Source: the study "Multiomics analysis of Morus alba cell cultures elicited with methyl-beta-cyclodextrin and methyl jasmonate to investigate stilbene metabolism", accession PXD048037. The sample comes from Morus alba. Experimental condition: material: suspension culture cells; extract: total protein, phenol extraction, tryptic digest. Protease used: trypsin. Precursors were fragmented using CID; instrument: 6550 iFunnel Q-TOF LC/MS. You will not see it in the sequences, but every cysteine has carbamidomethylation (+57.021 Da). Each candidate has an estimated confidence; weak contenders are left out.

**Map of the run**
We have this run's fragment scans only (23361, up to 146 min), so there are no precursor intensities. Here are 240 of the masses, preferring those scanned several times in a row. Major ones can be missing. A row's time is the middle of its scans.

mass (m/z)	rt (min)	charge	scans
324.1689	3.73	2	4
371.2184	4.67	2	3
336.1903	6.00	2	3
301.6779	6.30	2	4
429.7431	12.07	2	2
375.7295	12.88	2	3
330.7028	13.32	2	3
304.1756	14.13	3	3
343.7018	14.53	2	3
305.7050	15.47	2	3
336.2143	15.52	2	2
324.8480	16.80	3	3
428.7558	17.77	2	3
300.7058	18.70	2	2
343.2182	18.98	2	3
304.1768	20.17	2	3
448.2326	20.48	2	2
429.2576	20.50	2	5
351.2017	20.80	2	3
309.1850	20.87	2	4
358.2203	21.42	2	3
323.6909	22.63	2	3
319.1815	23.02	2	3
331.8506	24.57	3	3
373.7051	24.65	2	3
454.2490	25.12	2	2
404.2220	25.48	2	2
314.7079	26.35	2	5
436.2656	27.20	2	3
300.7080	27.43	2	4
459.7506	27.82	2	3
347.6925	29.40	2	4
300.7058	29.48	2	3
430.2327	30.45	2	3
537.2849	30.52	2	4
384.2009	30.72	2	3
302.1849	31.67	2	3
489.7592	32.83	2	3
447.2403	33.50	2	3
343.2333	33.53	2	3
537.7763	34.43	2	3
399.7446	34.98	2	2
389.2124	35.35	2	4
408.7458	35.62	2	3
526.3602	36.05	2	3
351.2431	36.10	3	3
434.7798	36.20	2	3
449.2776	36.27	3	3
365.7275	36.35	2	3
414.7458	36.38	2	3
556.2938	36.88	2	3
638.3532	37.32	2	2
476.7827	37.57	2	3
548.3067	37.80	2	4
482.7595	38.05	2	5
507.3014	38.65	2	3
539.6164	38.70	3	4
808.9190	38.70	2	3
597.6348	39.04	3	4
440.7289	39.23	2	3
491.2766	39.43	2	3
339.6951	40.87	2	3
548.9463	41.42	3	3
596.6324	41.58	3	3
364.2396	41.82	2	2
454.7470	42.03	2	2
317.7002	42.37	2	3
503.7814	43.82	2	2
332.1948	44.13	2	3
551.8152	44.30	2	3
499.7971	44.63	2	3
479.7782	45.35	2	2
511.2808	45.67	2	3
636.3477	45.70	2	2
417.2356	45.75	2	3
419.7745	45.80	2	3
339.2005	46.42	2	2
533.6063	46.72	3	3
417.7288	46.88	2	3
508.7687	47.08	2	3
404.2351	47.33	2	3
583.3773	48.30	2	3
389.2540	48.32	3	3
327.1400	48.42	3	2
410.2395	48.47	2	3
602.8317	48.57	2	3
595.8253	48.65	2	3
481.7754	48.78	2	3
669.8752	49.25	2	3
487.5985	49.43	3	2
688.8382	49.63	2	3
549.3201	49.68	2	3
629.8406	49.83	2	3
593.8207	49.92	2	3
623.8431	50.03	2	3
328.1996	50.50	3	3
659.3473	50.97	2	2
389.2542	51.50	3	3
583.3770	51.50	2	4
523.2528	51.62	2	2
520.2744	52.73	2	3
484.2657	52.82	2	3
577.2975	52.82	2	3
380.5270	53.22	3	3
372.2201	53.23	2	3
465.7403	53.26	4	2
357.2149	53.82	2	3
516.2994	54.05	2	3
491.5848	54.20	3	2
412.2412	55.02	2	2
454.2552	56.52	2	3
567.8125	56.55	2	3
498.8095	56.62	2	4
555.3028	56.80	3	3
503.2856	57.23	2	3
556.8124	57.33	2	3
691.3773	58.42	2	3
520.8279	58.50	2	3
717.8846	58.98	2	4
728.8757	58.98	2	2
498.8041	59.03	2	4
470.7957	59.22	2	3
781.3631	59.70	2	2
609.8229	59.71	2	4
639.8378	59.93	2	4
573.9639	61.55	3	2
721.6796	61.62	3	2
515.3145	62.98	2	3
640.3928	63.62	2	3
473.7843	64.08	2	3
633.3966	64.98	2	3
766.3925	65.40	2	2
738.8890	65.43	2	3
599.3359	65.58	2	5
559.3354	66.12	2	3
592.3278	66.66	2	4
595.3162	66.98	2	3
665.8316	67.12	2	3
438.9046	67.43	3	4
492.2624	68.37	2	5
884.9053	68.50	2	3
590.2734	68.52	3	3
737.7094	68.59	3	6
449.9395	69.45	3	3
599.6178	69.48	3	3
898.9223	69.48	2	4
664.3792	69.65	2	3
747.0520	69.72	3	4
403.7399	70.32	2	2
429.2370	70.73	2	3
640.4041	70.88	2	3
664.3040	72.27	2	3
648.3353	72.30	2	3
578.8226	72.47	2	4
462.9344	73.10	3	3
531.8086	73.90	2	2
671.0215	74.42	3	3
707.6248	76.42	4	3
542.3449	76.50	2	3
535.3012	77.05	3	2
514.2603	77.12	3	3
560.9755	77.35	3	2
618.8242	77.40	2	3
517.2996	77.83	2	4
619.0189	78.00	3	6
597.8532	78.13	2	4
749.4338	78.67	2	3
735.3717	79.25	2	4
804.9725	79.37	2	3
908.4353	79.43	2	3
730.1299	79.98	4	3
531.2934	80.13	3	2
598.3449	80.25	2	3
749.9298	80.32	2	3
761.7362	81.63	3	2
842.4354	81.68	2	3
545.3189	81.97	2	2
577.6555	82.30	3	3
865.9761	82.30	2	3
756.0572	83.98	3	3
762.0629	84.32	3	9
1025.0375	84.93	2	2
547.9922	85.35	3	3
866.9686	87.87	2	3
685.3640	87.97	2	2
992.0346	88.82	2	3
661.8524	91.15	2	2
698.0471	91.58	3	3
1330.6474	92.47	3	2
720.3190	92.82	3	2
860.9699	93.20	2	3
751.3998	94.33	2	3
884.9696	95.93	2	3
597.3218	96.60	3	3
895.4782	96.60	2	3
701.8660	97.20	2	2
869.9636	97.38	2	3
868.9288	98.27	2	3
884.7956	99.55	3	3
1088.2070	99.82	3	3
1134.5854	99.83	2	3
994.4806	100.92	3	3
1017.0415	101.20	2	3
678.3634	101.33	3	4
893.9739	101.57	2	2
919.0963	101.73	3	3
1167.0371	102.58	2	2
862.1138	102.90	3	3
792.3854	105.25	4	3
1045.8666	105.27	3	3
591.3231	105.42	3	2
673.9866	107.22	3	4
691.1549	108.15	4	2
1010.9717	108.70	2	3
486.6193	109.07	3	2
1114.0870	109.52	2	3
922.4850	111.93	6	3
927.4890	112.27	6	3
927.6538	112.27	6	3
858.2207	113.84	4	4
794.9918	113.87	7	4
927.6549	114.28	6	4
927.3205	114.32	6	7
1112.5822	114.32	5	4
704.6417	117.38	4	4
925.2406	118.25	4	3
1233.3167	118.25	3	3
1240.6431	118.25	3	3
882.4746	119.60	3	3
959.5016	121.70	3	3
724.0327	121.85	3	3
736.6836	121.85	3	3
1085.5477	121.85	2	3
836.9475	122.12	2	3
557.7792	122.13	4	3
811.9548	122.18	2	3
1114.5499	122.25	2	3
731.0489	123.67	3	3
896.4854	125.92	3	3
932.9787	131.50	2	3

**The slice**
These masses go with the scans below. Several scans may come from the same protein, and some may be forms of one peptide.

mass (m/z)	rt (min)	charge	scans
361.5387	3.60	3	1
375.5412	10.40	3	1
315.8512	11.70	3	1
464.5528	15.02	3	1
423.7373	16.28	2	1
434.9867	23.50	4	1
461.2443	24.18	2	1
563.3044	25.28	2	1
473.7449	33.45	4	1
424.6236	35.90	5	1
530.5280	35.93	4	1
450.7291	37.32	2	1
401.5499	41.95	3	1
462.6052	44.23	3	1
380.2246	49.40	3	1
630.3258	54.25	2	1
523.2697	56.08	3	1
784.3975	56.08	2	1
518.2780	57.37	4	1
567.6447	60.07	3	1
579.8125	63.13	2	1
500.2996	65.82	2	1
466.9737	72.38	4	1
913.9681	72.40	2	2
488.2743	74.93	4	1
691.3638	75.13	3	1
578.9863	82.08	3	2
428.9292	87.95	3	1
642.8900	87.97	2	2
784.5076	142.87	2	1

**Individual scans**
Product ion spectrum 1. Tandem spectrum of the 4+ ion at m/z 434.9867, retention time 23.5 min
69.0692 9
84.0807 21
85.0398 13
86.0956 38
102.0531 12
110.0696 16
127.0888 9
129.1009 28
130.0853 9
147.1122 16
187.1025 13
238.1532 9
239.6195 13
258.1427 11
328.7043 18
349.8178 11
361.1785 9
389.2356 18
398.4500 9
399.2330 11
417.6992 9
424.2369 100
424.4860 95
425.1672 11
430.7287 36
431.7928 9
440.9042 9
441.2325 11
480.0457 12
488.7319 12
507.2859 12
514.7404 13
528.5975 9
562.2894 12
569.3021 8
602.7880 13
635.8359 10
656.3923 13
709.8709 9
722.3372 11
Best hit: HKEEEEKK[Carbamyl]PGLLEK, probability 10%; HKEEEEK[Carbamyl]KPGLLEK, probability 10%; HK[Carbamyl]EEEEKKPGLLEK, probability 10%; [Carbamyl]-HKEEEEKKPGLLEK, probability 5%
Positional isomers that this scan does not fully resolve.
Fragment assignments for the first candidate: 147.11 is y1, 389.24 is y3, 656.39 is y6, 328.70 is y6++, 361.18 is b8+++, 129.10 is y1-H2O, 130.09 is y1-NH3, 258.14 is y2-H2O, 430.73 is parent-NH3++++, 84.08 is imm. K-NH3, 86.10 is imm. L/I, 102.05 is imm. E, 110.07 is imm. H

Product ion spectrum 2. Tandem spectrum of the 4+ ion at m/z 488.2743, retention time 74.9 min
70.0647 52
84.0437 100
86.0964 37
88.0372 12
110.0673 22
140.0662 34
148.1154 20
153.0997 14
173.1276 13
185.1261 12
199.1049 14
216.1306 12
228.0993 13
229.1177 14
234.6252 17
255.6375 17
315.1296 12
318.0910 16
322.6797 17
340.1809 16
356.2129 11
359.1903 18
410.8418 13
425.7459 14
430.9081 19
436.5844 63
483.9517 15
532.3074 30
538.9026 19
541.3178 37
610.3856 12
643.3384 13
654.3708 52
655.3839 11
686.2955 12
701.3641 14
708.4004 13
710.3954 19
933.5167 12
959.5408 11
Best hit: SKLDAQPELFIHIVPDK, probability 90%
Fragment assignments: 359.19 is y3, 708.40 is y6, 541.32 is y9++, 654.37 is y11++, 436.58 is y11+++, 216.13 is b2, 643.34 is b6, 199.10 is b2-NH3, 315.13 is DAQ internal, 70.06 is imm. P, 84.04 is imm. E-H2O, 86.10 is imm. L/I

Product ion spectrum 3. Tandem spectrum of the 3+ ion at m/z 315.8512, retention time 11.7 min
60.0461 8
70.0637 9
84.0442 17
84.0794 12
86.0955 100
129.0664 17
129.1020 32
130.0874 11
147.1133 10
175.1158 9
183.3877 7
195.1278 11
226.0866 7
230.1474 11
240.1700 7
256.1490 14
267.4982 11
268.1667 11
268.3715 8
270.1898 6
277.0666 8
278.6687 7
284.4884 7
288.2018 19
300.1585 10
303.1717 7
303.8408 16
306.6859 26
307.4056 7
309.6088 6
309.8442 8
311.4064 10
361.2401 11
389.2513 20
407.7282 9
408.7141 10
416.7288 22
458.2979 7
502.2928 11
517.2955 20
Best hit: KALDETLR, probability 40%; LKEGETIR, probability 20%
The evidence is split between these peptides.
Fragment assignments for the first candidate: 175.12 is y1, 288.20 is y2, 389.25 is y3, 195.13 is y3++, 309.84 is parent-H2O+++, 84.04 is imm. E-H2O, 84.08 is imm. K-NH3, 86.10 is imm. L/I

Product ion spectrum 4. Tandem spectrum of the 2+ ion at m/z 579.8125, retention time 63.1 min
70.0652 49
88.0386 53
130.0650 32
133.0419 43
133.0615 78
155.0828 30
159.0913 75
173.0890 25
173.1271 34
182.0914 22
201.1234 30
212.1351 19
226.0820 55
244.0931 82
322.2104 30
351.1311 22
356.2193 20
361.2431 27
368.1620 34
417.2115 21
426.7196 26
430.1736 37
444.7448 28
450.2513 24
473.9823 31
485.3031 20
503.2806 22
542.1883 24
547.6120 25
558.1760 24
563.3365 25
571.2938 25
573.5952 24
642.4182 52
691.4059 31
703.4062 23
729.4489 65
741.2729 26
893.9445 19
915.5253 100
Best hit: DQWSPALTLK, probability 90%
Fragment assignments: 361.24 is y3, 642.42 is y6, 729.45 is y7, 915.53 is y8, 244.09 is b2, 430.17 is b3, 356.22 is y7-H2O++, 226.08 is b2-H2O, 88.04 is a1, 571.29 is parent-NH3++, 70.07 is imm. P, 159.09 is imm. W

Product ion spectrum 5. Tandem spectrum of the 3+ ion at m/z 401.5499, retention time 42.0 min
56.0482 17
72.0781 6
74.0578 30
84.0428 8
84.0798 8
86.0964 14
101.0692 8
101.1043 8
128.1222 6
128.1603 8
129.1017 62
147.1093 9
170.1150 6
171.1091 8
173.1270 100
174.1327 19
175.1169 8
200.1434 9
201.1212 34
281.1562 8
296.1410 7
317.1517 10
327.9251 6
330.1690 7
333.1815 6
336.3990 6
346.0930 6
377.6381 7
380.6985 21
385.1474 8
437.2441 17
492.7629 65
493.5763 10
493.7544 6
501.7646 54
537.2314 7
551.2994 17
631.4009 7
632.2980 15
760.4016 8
Best hit: TVELKPDWSK, probability 90%
Fragment assignments: 632.30 is y5, 760.40 is y6, 380.70 is y6++, 437.24 is y7++, 501.76 is y8++, 551.30 is y9++, 201.12 is b2, 330.17 is b3, 129.10 is y1-H2O, 492.76 is y8-H2O++, 173.13 is a2, 72.08 is imm. V, 84.04 is imm. E-H2O, 84.08 is imm. K-NH3, 86.10 is imm. L/I, 174.13 is a2 13C

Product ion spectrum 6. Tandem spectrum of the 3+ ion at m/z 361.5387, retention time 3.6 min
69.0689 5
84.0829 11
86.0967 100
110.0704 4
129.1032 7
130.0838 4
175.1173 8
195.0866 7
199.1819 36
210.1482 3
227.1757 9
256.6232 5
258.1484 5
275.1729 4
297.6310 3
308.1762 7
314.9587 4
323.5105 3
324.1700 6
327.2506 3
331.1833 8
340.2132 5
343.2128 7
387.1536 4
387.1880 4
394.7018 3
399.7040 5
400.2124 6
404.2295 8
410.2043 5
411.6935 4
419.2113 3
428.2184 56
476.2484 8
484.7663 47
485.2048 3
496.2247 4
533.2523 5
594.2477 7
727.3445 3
Best hit: ILGHKEEQK isolated at M+1, probability 99%
Fragment assignments: 275.17 is y2, 533.25 is y4, 331.18 is y5++, 399.70 is y6++, 428.22 is y7++, 484.77 is y8++, 323.51 is y8+++, 227.18 is b2, 404.23 is b7++, 129.10 is y1-H2O, 130.08 is y1-NH3, 258.15 is y2-NH3, 387.19 is y3-NH3, 419.21 is y7-H2O++, 476.25 is y8-NH3++, 199.18 is a2, 195.09 is GH internal, 387.15 is EEQ internal, 86.10 is imm. L/I, 110.07 is imm. H

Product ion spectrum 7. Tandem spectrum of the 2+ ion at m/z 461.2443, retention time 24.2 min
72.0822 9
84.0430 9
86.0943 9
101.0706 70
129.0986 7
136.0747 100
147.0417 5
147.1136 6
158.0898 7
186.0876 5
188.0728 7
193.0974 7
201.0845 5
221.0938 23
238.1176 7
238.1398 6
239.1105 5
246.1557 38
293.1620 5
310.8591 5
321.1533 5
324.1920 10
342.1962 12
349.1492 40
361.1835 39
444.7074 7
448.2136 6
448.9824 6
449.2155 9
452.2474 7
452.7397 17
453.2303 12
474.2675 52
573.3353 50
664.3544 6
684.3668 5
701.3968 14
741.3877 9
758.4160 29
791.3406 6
Best hit: YGQVIDAR, probability 99%
Fragment assignments: 246.16 is y2, 361.18 is y3, 474.27 is y4, 573.34 is y5, 701.40 is y6, 758.42 is y7, 221.09 is b2, 349.15 is b3, 448.21 is b4, 158.09 is y1-NH3, 684.37 is y6-NH3, 342.20 is y6-H2O++, 741.39 is y7-NH3, 193.10 is a2, 321.15 is a3, 186.09 is GQ internal, 72.08 is imm. V, 84.04 is imm. Q-NH3, 86.09 is imm. L/I, 101.07 is imm. Q, 136.07 is imm. Y

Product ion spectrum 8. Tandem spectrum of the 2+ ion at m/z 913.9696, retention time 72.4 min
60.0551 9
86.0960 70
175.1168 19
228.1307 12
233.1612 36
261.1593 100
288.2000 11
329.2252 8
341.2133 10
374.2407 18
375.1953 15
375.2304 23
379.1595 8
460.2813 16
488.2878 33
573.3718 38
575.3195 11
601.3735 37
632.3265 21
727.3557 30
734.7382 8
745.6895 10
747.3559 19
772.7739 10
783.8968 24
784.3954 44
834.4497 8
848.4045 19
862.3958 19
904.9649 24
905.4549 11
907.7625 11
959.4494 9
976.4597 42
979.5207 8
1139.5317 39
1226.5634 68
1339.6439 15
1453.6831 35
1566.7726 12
Best hit: LFIGGISYQTDEQSLR, probability 99%
Fragment assignments: 175.12 is y1, 288.20 is y2, 375.23 is y3, 632.33 is y5, 747.36 is y6, 848.40 is y7, 976.46 is y8, 1139.53 is y9, 1226.56 is y10, 1339.64 is y11, 1453.68 is y13, 727.36 is y13++, 1566.77 is y14, 783.90 is y14++, 261.16 is b2, 374.24 is b3, 488.29 is b5, 601.37 is b6, 979.52 is b9, 959.45 is y8-NH3, 233.16 is a2, 573.37 is a6, 904.96 is parent-H2O++, 905.45 is parent-NH3++, 379.16 is SYQ internal, 86.10 is imm. L/I, 784.40 is y14++ 13C

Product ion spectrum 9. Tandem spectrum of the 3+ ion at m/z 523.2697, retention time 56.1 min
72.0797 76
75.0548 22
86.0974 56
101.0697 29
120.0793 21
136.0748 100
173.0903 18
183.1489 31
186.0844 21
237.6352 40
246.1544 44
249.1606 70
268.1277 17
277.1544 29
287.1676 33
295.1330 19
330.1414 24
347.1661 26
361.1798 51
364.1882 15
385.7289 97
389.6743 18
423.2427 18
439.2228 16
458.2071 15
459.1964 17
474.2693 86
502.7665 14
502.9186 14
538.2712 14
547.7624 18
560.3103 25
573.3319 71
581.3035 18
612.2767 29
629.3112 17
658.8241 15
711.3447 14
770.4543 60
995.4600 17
Best hit: EAFQK[Carbamyl]YGQVIDAR, probability 35%
Fragment assignments: 246.15 is y2, 361.18 is y3, 237.64 is y4++, 573.33 is y5, 287.17 is y5++, 995.46 is b8, 547.76 is b9++, 538.27 is y9-NH3++, 330.14 is b3-H2O, 173.09 is a2, 186.08 is GQ internal, 347.17 is AFQ internal, 72.08 is imm. V, 86.10 is imm. L/I, 101.07 is imm. Q, 120.08 is imm. F, 136.07 is imm. Y

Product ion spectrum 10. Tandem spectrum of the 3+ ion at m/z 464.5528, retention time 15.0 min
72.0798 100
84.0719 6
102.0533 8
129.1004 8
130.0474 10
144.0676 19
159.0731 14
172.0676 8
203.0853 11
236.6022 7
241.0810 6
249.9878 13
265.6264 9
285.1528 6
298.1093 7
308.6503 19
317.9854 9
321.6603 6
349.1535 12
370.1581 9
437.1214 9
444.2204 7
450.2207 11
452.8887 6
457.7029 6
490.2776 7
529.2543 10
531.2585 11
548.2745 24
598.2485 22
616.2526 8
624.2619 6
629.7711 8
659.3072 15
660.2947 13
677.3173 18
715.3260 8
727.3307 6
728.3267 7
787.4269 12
Best hit: VGEEGGSVESK[Carbamyl]DR, probability 40%
Fragment assignments: 548.27 is y4, 677.32 is y5, 616.25 is b7, 715.33 is b8, 444.22 is y3-NH3, 531.26 is y4-NH3, 659.31 is y5-H2O, 660.29 is y5-NH3, 598.25 is b7-H2O, 129.10 is a2, 72.08 is imm. V

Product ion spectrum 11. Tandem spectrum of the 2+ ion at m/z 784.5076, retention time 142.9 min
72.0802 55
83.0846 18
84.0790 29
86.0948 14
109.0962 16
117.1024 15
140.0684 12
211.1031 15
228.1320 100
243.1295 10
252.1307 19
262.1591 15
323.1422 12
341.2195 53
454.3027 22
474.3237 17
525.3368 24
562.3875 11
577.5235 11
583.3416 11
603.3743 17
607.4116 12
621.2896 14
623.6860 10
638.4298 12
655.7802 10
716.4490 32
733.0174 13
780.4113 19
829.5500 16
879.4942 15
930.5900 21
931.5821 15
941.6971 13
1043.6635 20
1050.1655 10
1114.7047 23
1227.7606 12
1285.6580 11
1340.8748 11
Best hit: VQLLALTLLETIIK, probability 99%
Fragment assignments: 474.32 is y4, 603.37 is y5, 716.45 is y6, 829.55 is y7, 930.59 is y8, 1043.66 is y9, 1114.70 is y10, 1340.87 is y12, 228.13 is b2, 341.22 is b3, 454.30 is b4, 525.34 is b5, 638.43 is b6, 72.08 is imm. V, 86.09 is imm. L/I

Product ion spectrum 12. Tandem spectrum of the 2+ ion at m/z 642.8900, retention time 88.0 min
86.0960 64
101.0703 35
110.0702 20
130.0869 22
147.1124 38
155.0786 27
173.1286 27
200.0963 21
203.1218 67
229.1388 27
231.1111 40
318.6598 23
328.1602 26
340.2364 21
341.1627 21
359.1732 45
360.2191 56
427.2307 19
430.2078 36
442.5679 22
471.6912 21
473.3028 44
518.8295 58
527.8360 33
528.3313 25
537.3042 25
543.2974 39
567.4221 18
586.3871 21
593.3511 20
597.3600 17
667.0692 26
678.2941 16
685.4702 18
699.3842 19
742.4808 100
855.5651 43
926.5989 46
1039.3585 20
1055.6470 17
Best hit: VMQALGVLLNVK, probability 99%
Fragment assignments: 147.11 is y1, 360.22 is y3, 473.30 is y4, 586.39 is y5, 685.47 is y6, 742.48 is y7, 855.57 is y8, 926.60 is y9, 527.84 is y10++, 593.35 is y11++, 359.17 is b3, 430.21 is b4, 543.30 is b5, 699.38 is b7, 130.09 is y1-NH3, 341.16 is b3-H2O, 203.12 is a2, 86.10 is imm. L/I, 101.07 is imm. Q

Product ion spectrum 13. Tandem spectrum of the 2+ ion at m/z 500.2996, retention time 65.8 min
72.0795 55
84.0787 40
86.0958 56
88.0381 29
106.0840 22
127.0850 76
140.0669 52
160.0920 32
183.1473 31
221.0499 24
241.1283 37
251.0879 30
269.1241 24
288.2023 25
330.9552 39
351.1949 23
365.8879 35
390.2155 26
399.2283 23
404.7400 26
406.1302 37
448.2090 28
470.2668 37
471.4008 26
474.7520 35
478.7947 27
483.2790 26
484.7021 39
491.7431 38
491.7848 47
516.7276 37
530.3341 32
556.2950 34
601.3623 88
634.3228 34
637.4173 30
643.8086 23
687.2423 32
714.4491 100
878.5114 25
Best hit: NK[Carbamyl]LAELLR, probability 50%; [Carbamyl]-NKLAELLR, probability 35%
Positional isomers that this scan does not fully resolve.
Fragment assignments for the first candidate: 288.20 is y2, 530.33 is y4, 601.36 is y5, 714.45 is y6, 399.23 is b3, 470.27 is b4, 269.12 is b2-NH3, 491.78 is parent-NH3++, 86.10 is imm. L/I

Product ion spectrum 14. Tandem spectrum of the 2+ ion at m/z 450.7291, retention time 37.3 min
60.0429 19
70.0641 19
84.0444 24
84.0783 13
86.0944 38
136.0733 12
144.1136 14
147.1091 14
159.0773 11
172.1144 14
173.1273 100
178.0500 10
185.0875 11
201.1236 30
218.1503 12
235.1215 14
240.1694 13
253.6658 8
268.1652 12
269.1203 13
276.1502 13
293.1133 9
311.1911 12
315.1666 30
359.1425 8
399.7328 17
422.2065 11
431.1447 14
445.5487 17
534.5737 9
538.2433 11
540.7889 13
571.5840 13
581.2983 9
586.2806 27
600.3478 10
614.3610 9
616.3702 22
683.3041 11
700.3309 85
Best hit: SINFYEK, probability 90%
Fragment assignments: 700.33 is y5, 201.12 is b2, 315.17 is b3, 683.30 is y5-NH3, 173.13 is a2, 293.11 is YE internal, 84.04 is imm. E-H2O, 86.09 is imm. L/I, 136.07 is imm. Y

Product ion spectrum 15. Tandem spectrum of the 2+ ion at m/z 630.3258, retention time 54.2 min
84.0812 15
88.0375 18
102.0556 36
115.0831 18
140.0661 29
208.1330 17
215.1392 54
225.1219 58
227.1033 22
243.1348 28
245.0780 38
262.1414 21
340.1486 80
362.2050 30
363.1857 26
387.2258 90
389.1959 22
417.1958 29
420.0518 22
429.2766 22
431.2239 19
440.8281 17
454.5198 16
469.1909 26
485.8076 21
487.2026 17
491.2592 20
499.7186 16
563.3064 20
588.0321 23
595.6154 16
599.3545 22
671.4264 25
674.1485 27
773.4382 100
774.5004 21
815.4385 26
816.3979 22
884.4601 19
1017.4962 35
Best hit: ELDEPLSLTDK, probability 99%
Fragment assignments: 262.14 is y2, 363.19 is y3, 563.31 is y5, 773.44 is y7, 387.23 is y7++, 1017.50 is y9, 243.13 is b2, 487.20 is b4, 884.46 is y8-H2O, 225.12 is b2-H2O, 340.15 is b3-H2O, 469.19 is b4-H2O, 102.06 is a1, 215.14 is a2, 227.10 is EP internal, 245.08 is DE internal, 417.20 is SLTD internal, 84.08 is imm. K-NH3

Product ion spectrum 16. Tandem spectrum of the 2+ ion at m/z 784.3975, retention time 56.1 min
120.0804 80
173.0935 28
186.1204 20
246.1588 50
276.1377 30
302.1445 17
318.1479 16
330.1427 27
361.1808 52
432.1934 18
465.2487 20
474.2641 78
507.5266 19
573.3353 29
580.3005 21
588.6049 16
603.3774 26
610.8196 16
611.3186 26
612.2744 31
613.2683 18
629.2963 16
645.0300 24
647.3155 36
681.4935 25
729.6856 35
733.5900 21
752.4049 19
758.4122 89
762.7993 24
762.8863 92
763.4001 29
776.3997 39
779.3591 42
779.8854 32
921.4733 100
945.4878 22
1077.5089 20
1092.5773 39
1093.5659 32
Relative to scan 7, this peptide measures about 646.31 Da heavier. Recurring here: that scan's y2, y3, y4, y5 and y7.
Best hit: EAFQK[Carbamyl]YGQVIDAR, probability 90%
Fragment assignments: 246.16 is y2, 361.18 is y3, 474.26 is y4, 573.34 is y5, 758.41 is y7, 921.47 is y8, 1092.58 is y9, 610.82 is y10++, 647.32 is b5, 330.14 is b3-H2O, 629.30 is b5-H2O, 1077.51 is b9-NH3, 173.09 is a2, 120.08 is imm. F

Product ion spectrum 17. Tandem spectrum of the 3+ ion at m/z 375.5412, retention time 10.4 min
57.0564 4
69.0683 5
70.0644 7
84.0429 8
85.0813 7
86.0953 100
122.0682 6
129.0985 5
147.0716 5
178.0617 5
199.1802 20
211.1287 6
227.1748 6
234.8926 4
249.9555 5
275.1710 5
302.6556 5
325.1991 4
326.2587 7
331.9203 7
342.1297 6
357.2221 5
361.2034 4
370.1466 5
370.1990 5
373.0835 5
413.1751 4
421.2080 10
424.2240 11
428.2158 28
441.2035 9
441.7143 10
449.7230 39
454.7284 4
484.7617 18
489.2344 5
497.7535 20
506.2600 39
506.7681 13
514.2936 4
Best hit: ILGHK[Carbamyl]EEQK, probability 50%; ILGHKEEQK[Carbamyl], probability 40%
Positional isomers that this scan does not fully resolve.
Fragment assignments for the first candidate: 275.17 is y2, 421.21 is y6++, 449.72 is y7++, 506.26 is y8++, 227.17 is b2, 211.13 is b4++, 361.20 is b6++, 441.20 is y7-NH3++, 497.75 is y8-NH3++, 199.18 is a2, 84.04 is imm. E-H2O, 86.10 is imm. L/I

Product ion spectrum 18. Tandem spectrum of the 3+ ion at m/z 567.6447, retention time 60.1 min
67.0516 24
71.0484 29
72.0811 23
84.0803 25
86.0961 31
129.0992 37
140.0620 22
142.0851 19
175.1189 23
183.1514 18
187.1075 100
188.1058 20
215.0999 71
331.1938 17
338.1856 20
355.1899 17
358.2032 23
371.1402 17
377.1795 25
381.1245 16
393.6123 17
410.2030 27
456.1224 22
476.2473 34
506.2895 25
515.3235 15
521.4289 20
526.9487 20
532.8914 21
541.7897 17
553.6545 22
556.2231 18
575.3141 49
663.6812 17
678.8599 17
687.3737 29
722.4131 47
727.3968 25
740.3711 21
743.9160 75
Best hit: DVLGDKVEK[Carbamyl]VVVSDR, probability 80%; DVLGDK[Carbamyl]VEKVVVSDR, probability 5%
Positional isomers that this scan does not fully resolve.
Fragment assignments for the first candidate: 175.12 is y1, 377.18 is y3, 476.25 is y4, 575.31 is y5, 687.37 is y12++, 743.92 is y13++, 215.10 is b2, 727.40 is b7, 678.86 is y12-NH3++, 187.11 is a2, 72.08 is imm. V, 84.08 is imm. K-NH3, 86.10 is imm. L/I

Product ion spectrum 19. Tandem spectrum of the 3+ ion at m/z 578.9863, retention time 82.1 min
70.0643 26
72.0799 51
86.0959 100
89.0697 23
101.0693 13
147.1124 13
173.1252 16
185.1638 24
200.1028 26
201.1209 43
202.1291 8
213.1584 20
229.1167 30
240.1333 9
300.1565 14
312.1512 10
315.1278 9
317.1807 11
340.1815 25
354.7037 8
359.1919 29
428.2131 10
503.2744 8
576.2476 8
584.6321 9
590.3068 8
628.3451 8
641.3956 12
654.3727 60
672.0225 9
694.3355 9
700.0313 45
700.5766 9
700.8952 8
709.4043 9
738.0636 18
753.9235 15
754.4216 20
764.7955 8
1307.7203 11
Against scan 2, the neutral mass is about 215.13 Da lighter. Shared peaks include scan 2's y3 and y11++. Moved by the same mass: scan 2's b6 to 428.21 (b4 here).
Best hit: LDAQPELFIHIVPDK, probability 90%
Fragment assignments: 147.11 is y1, 359.19 is y3, 354.70 is y6++, 1307.72 is y11, 654.37 is y11++, 753.92 is y13++, 229.12 is b2, 300.16 is b3, 428.21 is b4, 709.40 is y12-H2O++, 201.12 is a2, 185.16 is IV-CO internal, 200.10 is AQ internal, 213.16 is IV internal, 315.13 is DAQ internal, 70.06 is imm. P, 72.08 is imm. V, 86.10 is imm. L/I, 101.07 is imm. Q, 754.42 is y13++ 13C

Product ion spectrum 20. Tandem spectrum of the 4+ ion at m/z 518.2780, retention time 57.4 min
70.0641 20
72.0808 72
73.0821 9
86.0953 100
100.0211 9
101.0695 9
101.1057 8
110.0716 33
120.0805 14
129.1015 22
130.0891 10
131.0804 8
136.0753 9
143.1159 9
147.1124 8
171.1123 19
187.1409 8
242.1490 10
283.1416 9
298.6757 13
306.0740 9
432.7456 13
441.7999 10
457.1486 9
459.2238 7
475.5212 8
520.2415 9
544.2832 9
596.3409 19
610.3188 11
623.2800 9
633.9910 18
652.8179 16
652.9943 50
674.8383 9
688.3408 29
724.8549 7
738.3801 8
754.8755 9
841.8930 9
Best hit: LGAAHLGLGHFDDAVSAYKK, probability 90%
Fragment assignments: 147.11 is y1, 596.34 is y5, 298.68 is y5++, 610.32 is y17+++, 633.99 is y18+++, 652.99 is y19+++, 171.11 is b2, 242.15 is b3, 652.82 is b13++, 688.34 is b14++, 459.22 is b14+++, 129.10 is y1-H2O, 143.12 is a2, 72.08 is imm. V, 86.10 is imm. L/I, 101.11 is imm. K, 110.07 is imm. H, 120.08 is imm. F, 136.08 is imm. Y

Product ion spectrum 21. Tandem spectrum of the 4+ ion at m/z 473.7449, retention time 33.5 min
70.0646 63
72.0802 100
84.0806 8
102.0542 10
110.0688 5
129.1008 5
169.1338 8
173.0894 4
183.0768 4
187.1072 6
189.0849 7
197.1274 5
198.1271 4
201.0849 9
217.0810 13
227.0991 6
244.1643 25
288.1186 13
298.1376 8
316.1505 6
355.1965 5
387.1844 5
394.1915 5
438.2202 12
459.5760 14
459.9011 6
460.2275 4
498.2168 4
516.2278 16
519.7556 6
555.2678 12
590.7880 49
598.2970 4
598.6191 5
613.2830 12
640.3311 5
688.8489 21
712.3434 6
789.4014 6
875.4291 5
Best hit: VSEAQPVAAYHHVEEPK isolated at M+1, probability 70%; VSEAQ[Deamidated]PVAAYHHVEEPK, probability 15%
Either deamidation, or the instrument picked a heavier isotope.
Fragment assignments for the first candidate: 244.16 is y2, 875.43 is y7, 438.22 is y7++, 519.76 is y8++, 555.27 is y9++, 590.79 is y10++, 394.19 is y10+++, 640.33 is y11++, 688.85 is y12++, 459.58 is y12+++, 187.11 is b2, 316.15 is b3, 387.18 is b4, 129.10 is y1-H2O, 355.20 is y3-H2O, 298.14 is b3-H2O, 498.22 is b5-NH3, 169.13 is PV-CO internal, 173.09 is EA-CO internal, 183.08 is EA-H2O internal, 189.08 is SE-CO internal, 197.13 is PV internal, 201.08 is EA internal, 217.08 is SE internal, 288.12 is SEA internal, 70.06 is imm. P, 72.08 is imm. V, 84.08 is imm. K-NH3, 102.05 is imm. E, 110.07 is imm. H

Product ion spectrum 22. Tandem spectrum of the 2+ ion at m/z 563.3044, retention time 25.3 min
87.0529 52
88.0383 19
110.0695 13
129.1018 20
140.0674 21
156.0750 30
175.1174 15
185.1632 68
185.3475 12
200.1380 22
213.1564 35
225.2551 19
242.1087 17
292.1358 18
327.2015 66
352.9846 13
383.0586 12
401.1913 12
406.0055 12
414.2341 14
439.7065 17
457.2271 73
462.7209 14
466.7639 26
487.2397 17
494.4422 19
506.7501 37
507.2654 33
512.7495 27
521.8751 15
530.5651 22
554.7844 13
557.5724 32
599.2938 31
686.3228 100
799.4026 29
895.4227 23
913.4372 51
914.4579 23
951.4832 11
Best hit: IVNLSSEAHR, probability 99%
Fragment assignments: 175.12 is y1, 599.29 is y5, 686.32 is y6, 799.40 is y7, 913.44 is y8, 457.23 is y8++, 213.16 is b2, 327.20 is b3, 951.48 is b9, 895.42 is y8-H2O, 185.16 is a2, 554.78 is parent-NH3++, 414.23 is VNLS internal, 110.07 is imm. H

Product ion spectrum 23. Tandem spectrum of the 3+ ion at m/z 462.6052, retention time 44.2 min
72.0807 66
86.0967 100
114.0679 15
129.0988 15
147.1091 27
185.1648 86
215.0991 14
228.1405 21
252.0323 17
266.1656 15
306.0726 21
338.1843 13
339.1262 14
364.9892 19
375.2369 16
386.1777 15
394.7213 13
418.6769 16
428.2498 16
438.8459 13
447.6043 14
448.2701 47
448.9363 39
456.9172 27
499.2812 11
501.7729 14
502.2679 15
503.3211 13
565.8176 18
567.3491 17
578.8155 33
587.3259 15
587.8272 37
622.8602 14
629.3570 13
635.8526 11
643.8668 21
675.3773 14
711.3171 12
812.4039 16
Best hit: VIK[Carbamyl]DVLGDKVEK, probability 90%
Fragment assignments: 503.32 is y4, 675.38 is y6, 338.18 is y6++, 501.77 is y9++, 587.33 is y10++, 643.87 is y11++, 499.28 is b4, 578.82 is y10-NH3++, 185.16 is a2, 72.08 is imm. V, 86.10 is imm. L/I

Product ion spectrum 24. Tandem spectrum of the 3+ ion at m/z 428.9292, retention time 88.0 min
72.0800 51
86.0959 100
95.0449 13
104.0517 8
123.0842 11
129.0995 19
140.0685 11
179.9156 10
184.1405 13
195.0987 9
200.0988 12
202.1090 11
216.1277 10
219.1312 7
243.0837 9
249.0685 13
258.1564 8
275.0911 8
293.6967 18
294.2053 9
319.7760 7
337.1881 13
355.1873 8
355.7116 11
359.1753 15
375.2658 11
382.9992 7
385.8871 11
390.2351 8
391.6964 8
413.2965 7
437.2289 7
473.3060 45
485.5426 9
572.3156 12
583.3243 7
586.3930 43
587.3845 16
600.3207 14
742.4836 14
The same neutral mass as scan 12, in a different charge state and at about the same time. Recurring here: that scan's b3, y4, y5 and y7.
Best hit: VMQALGVLLNVK, probability 90%
Fragment assignments: 473.31 is y4, 586.39 is y5, 293.70 is y5++, 742.48 is y7, 359.18 is b3, 600.32 is b6, 72.08 is imm. V, 86.10 is imm. L/I, 104.05 is imm. M

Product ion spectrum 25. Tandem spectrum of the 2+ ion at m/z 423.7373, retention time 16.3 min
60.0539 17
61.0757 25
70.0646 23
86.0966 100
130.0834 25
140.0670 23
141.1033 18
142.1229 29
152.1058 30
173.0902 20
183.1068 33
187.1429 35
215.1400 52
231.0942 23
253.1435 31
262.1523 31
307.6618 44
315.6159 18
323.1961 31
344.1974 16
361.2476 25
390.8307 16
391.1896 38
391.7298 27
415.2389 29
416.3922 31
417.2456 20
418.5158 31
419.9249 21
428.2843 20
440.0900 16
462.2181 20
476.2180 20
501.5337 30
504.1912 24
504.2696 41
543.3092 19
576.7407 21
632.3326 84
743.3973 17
Best hit: LTQLESR, probability 95%
Fragment assignments: 262.15 is y2, 391.19 is y3, 504.27 is y4, 632.33 is y5, 215.14 is b2, 307.66 is y5-H2O++, 187.14 is a2, 86.10 is imm. L/I

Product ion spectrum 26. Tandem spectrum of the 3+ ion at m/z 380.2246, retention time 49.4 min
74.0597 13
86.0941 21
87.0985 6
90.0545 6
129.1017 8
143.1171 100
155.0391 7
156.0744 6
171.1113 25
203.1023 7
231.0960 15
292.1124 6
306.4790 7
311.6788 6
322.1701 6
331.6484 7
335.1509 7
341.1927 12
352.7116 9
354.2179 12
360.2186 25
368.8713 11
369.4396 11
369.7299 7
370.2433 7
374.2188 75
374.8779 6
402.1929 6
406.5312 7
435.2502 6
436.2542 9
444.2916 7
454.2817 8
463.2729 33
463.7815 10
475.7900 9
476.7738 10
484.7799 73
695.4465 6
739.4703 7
Best hit: GLTEK[Carbamyl]ILGHK, probability 85%
Fragment assignments: 74.06 is y1++, 341.19 is y3, 454.28 is y4, 369.73 is y6++, 484.78 is y8++, 171.11 is b2, 129.10 is y1-H2O, 143.12 is a2, 374.22 is parent-H2O+++, 203.10 is TE-CO internal, 231.10 is TE internal, 86.09 is imm. L/I

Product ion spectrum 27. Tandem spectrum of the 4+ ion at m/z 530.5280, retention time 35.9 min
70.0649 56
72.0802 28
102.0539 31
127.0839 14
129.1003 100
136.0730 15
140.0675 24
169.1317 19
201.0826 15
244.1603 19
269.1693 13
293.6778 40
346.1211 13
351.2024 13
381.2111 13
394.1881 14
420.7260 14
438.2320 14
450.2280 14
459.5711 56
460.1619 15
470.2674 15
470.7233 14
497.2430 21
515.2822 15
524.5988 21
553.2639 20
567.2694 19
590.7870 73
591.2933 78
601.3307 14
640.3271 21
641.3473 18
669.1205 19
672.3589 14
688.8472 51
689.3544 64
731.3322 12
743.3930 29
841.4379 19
Best hit: VKVSEAQ[Deamidated]PVAAYHHVEEPK, probability 40%
Fragment assignments: 601.33 is y5, 590.79 is y10++, 640.33 is y11++, 688.85 is y12++, 459.57 is y12+++, 743.39 is b7, 420.73 is b8++, 470.27 is b9++, 70.06 is imm. P, 72.08 is imm. V, 102.05 is imm. E, 136.07 is imm. Y, 591.29 is y10++ 13C, 689.35 is y12++ 13C

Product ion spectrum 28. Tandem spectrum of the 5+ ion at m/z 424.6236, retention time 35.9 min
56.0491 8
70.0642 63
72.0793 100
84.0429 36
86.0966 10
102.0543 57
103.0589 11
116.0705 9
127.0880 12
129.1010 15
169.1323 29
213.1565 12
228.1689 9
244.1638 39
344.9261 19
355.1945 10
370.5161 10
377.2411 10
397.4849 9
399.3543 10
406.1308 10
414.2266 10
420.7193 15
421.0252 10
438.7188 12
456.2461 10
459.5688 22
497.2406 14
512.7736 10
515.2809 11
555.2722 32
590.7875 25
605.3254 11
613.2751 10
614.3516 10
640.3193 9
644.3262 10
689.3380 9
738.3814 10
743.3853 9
Best hit: VKVSEAQ[Deamidated]PVAAYHHVEEPK, probability 85%
Fragment assignments: 244.16 is y2, 738.38 is y6, 555.27 is y9++, 370.52 is y9+++, 590.79 is y10++, 640.32 is y11++, 459.57 is y12+++, 228.17 is b2, 614.35 is b6, 743.39 is b7, 420.72 is b8++, 129.10 is y1-H2O, 355.19 is y3-H2O, 421.03 is parent-H2O^5, 70.06 is imm. P, 72.08 is imm. V, 84.04 is imm. E-H2O, 102.05 is imm. E, 103.06 is imm. E 13C

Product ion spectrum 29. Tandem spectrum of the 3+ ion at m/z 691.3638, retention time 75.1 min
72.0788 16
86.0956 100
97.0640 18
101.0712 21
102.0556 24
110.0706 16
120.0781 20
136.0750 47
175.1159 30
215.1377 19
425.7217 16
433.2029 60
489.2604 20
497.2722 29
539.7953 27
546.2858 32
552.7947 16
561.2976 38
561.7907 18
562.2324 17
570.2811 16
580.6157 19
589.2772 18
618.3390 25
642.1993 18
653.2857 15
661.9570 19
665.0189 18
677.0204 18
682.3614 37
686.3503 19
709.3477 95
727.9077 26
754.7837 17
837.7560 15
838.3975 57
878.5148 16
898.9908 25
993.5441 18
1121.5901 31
Best hit: ITLHLK[Carbamyl]EDQLEYLEER, probability 75%
Fragment assignments: 175.12 is y1, 433.20 is y3, 546.29 is y4, 709.35 is y5, 838.40 is y6, 215.14 is b2, 878.51 is b7, 497.27 is b8++, 1121.59 is b9, 561.30 is b9++, 682.36 is b11++, 86.10 is imm. L/I, 101.07 is imm. Q, 102.06 is imm. E, 110.07 is imm. H, 136.08 is imm. Y

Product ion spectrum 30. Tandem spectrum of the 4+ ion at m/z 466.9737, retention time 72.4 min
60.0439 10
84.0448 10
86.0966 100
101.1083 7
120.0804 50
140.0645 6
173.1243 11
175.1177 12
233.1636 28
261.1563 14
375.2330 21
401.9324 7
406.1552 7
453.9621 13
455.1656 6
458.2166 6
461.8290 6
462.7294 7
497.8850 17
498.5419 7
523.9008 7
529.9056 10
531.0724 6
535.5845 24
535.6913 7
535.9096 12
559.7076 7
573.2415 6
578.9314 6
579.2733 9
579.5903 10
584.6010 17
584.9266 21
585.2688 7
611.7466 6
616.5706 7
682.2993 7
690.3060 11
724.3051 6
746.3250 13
Best hit: not identified

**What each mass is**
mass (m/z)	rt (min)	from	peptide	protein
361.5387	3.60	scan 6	ILGHKEEQK isolated at M+1	Dehydrin ERD10 (W9RF95)
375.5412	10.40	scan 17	ILGHK[Carbamyl]EEQK (site uncertain)	Dehydrin ERD10 (W9RF95)
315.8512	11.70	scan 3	KALDETLR (only a guess)	-
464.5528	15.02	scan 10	VGEEGGSVESK[Carbamyl]DR (only a guess)	Dehydrin ERD10 (W9RF95), if the peptide is right
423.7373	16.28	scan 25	LTQLESR	DUF1421 domain-containing protein (W9S8S3)
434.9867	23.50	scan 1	HKEEEEKK[Carbamyl]PGLLEK (only a guess)	Dehydrin ERD10 (W9RF95), if the peptide is right
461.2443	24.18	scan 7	YGQVIDAR	Glycine-rich RNA-binding protein 2 (W9RRE1)
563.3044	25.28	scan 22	IVNLSSEAHR	Short-chain dehydrogenase TIC 32 (W9QPK6)
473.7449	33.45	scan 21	VSEAQPVAAYHHVEEPK isolated at M+1 (uncertain)	Dehydrin ERD10 (W9RF95)
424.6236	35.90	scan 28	VKVSEAQ[Deamidated]PVAAYHHVEEPK	Dehydrin ERD10 (W9RF95)
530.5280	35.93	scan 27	VKVSEAQ[Deamidated]PVAAYHHVEEPK (only a guess)	Dehydrin ERD10 (W9RF95), if the peptide is right
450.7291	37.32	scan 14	SINFYEK	Lactoylglutathione lyase (W9RWM6)
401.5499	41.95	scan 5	TVELKPDWSK	Heat shock protein STI (W9R4M6)
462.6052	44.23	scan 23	VIK[Carbamyl]DVLGDKVEK	Heat shock cognate protein 80 (W9RXY8)
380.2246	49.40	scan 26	GLTEK[Carbamyl]ILGHK	Dehydrin ERD10 (W9RF95)
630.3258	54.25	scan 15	ELDEPLSLTDK	Calnexin homolog (W9S9M2)
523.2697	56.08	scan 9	EAFQK[Carbamyl]YGQVIDAR (only a guess)	Glycine-rich RNA-binding protein 2 (W9RRE1), if the peptide is right
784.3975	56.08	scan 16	EAFQK[Carbamyl]YGQVIDAR	Glycine-rich RNA-binding protein 2 (W9RRE1)
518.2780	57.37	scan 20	LGAAHLGLGHFDDAVSAYKK	Heat shock protein STI (W9R4M6)
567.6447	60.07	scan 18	DVLGDKVEK[Carbamyl]VVVSDR (site uncertain)	Heat shock cognate protein 80 (W9RXY8)
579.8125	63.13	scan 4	DQWSPALTLK	E2 ubiquitin-conjugating enzyme (W9RHB5)
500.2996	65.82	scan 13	NK[Carbamyl]LAELLR (site uncertain)	Heat shock cognate protein 80 (W9RXY8)
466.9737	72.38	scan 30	unknown	-
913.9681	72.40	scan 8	LFIGGISYQTDEQSLR	Glycine-rich RNA-binding protein 2 (W9RRE1)
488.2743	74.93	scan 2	SKLDAQPELFIHIVPDK	Heat shock cognate protein 80 (W9RXY8)
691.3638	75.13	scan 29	ITLHLK[Carbamyl]EDQLEYLEER (uncertain)	Heat shock cognate protein 80 (W9RXY8), if the peptide is right
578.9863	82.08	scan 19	LDAQPELFIHIVPDK	Heat shock cognate protein 80 (W9RXY8)
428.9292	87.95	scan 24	VMQALGVLLNVK	Heat shock protein STI (W9R4M6)
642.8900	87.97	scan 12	VMQALGVLLNVK	Heat shock protein STI (W9R4M6)
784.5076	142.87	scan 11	VQLLALTLLETIIK	E2 ubiquitin-conjugating enzyme (W9RCE6)

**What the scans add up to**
- Scans 2, 13, 18, 19 and 23: 5 peptides of Heat shock cognate protein 80 (L484_020213, W9RXY8, Morus notabilis). These scans cover residues 55-71, 428-435 and 545-562 of its 732 residues. Scan 29 may belong here too.
- Scans 5, 12, 20 and 24: 3 peptides of Heat shock protein STI (L484_019004, W9R4M6, Morus notabilis). These scans cover residues 62-71, 76-95 and 180-191 of its 574 residues.
- Scans 6, 17, 21, 26 and 28: 4 peptides of Dehydrin ERD10 (L484_011671, W9RF95, Morus notabilis). These scans cover residues 68-86 and 131-144 of its 252 residues. Scans 1, 10 and 27 may belong here too.
- Scans 7, 8 and 16: 3 peptides of Glycine-rich RNA-binding protein 2 (L484_007114, W9RRE1, Morus notabilis). These scans cover residues 45-73 of its 277 residues. Scan 9 may belong here too.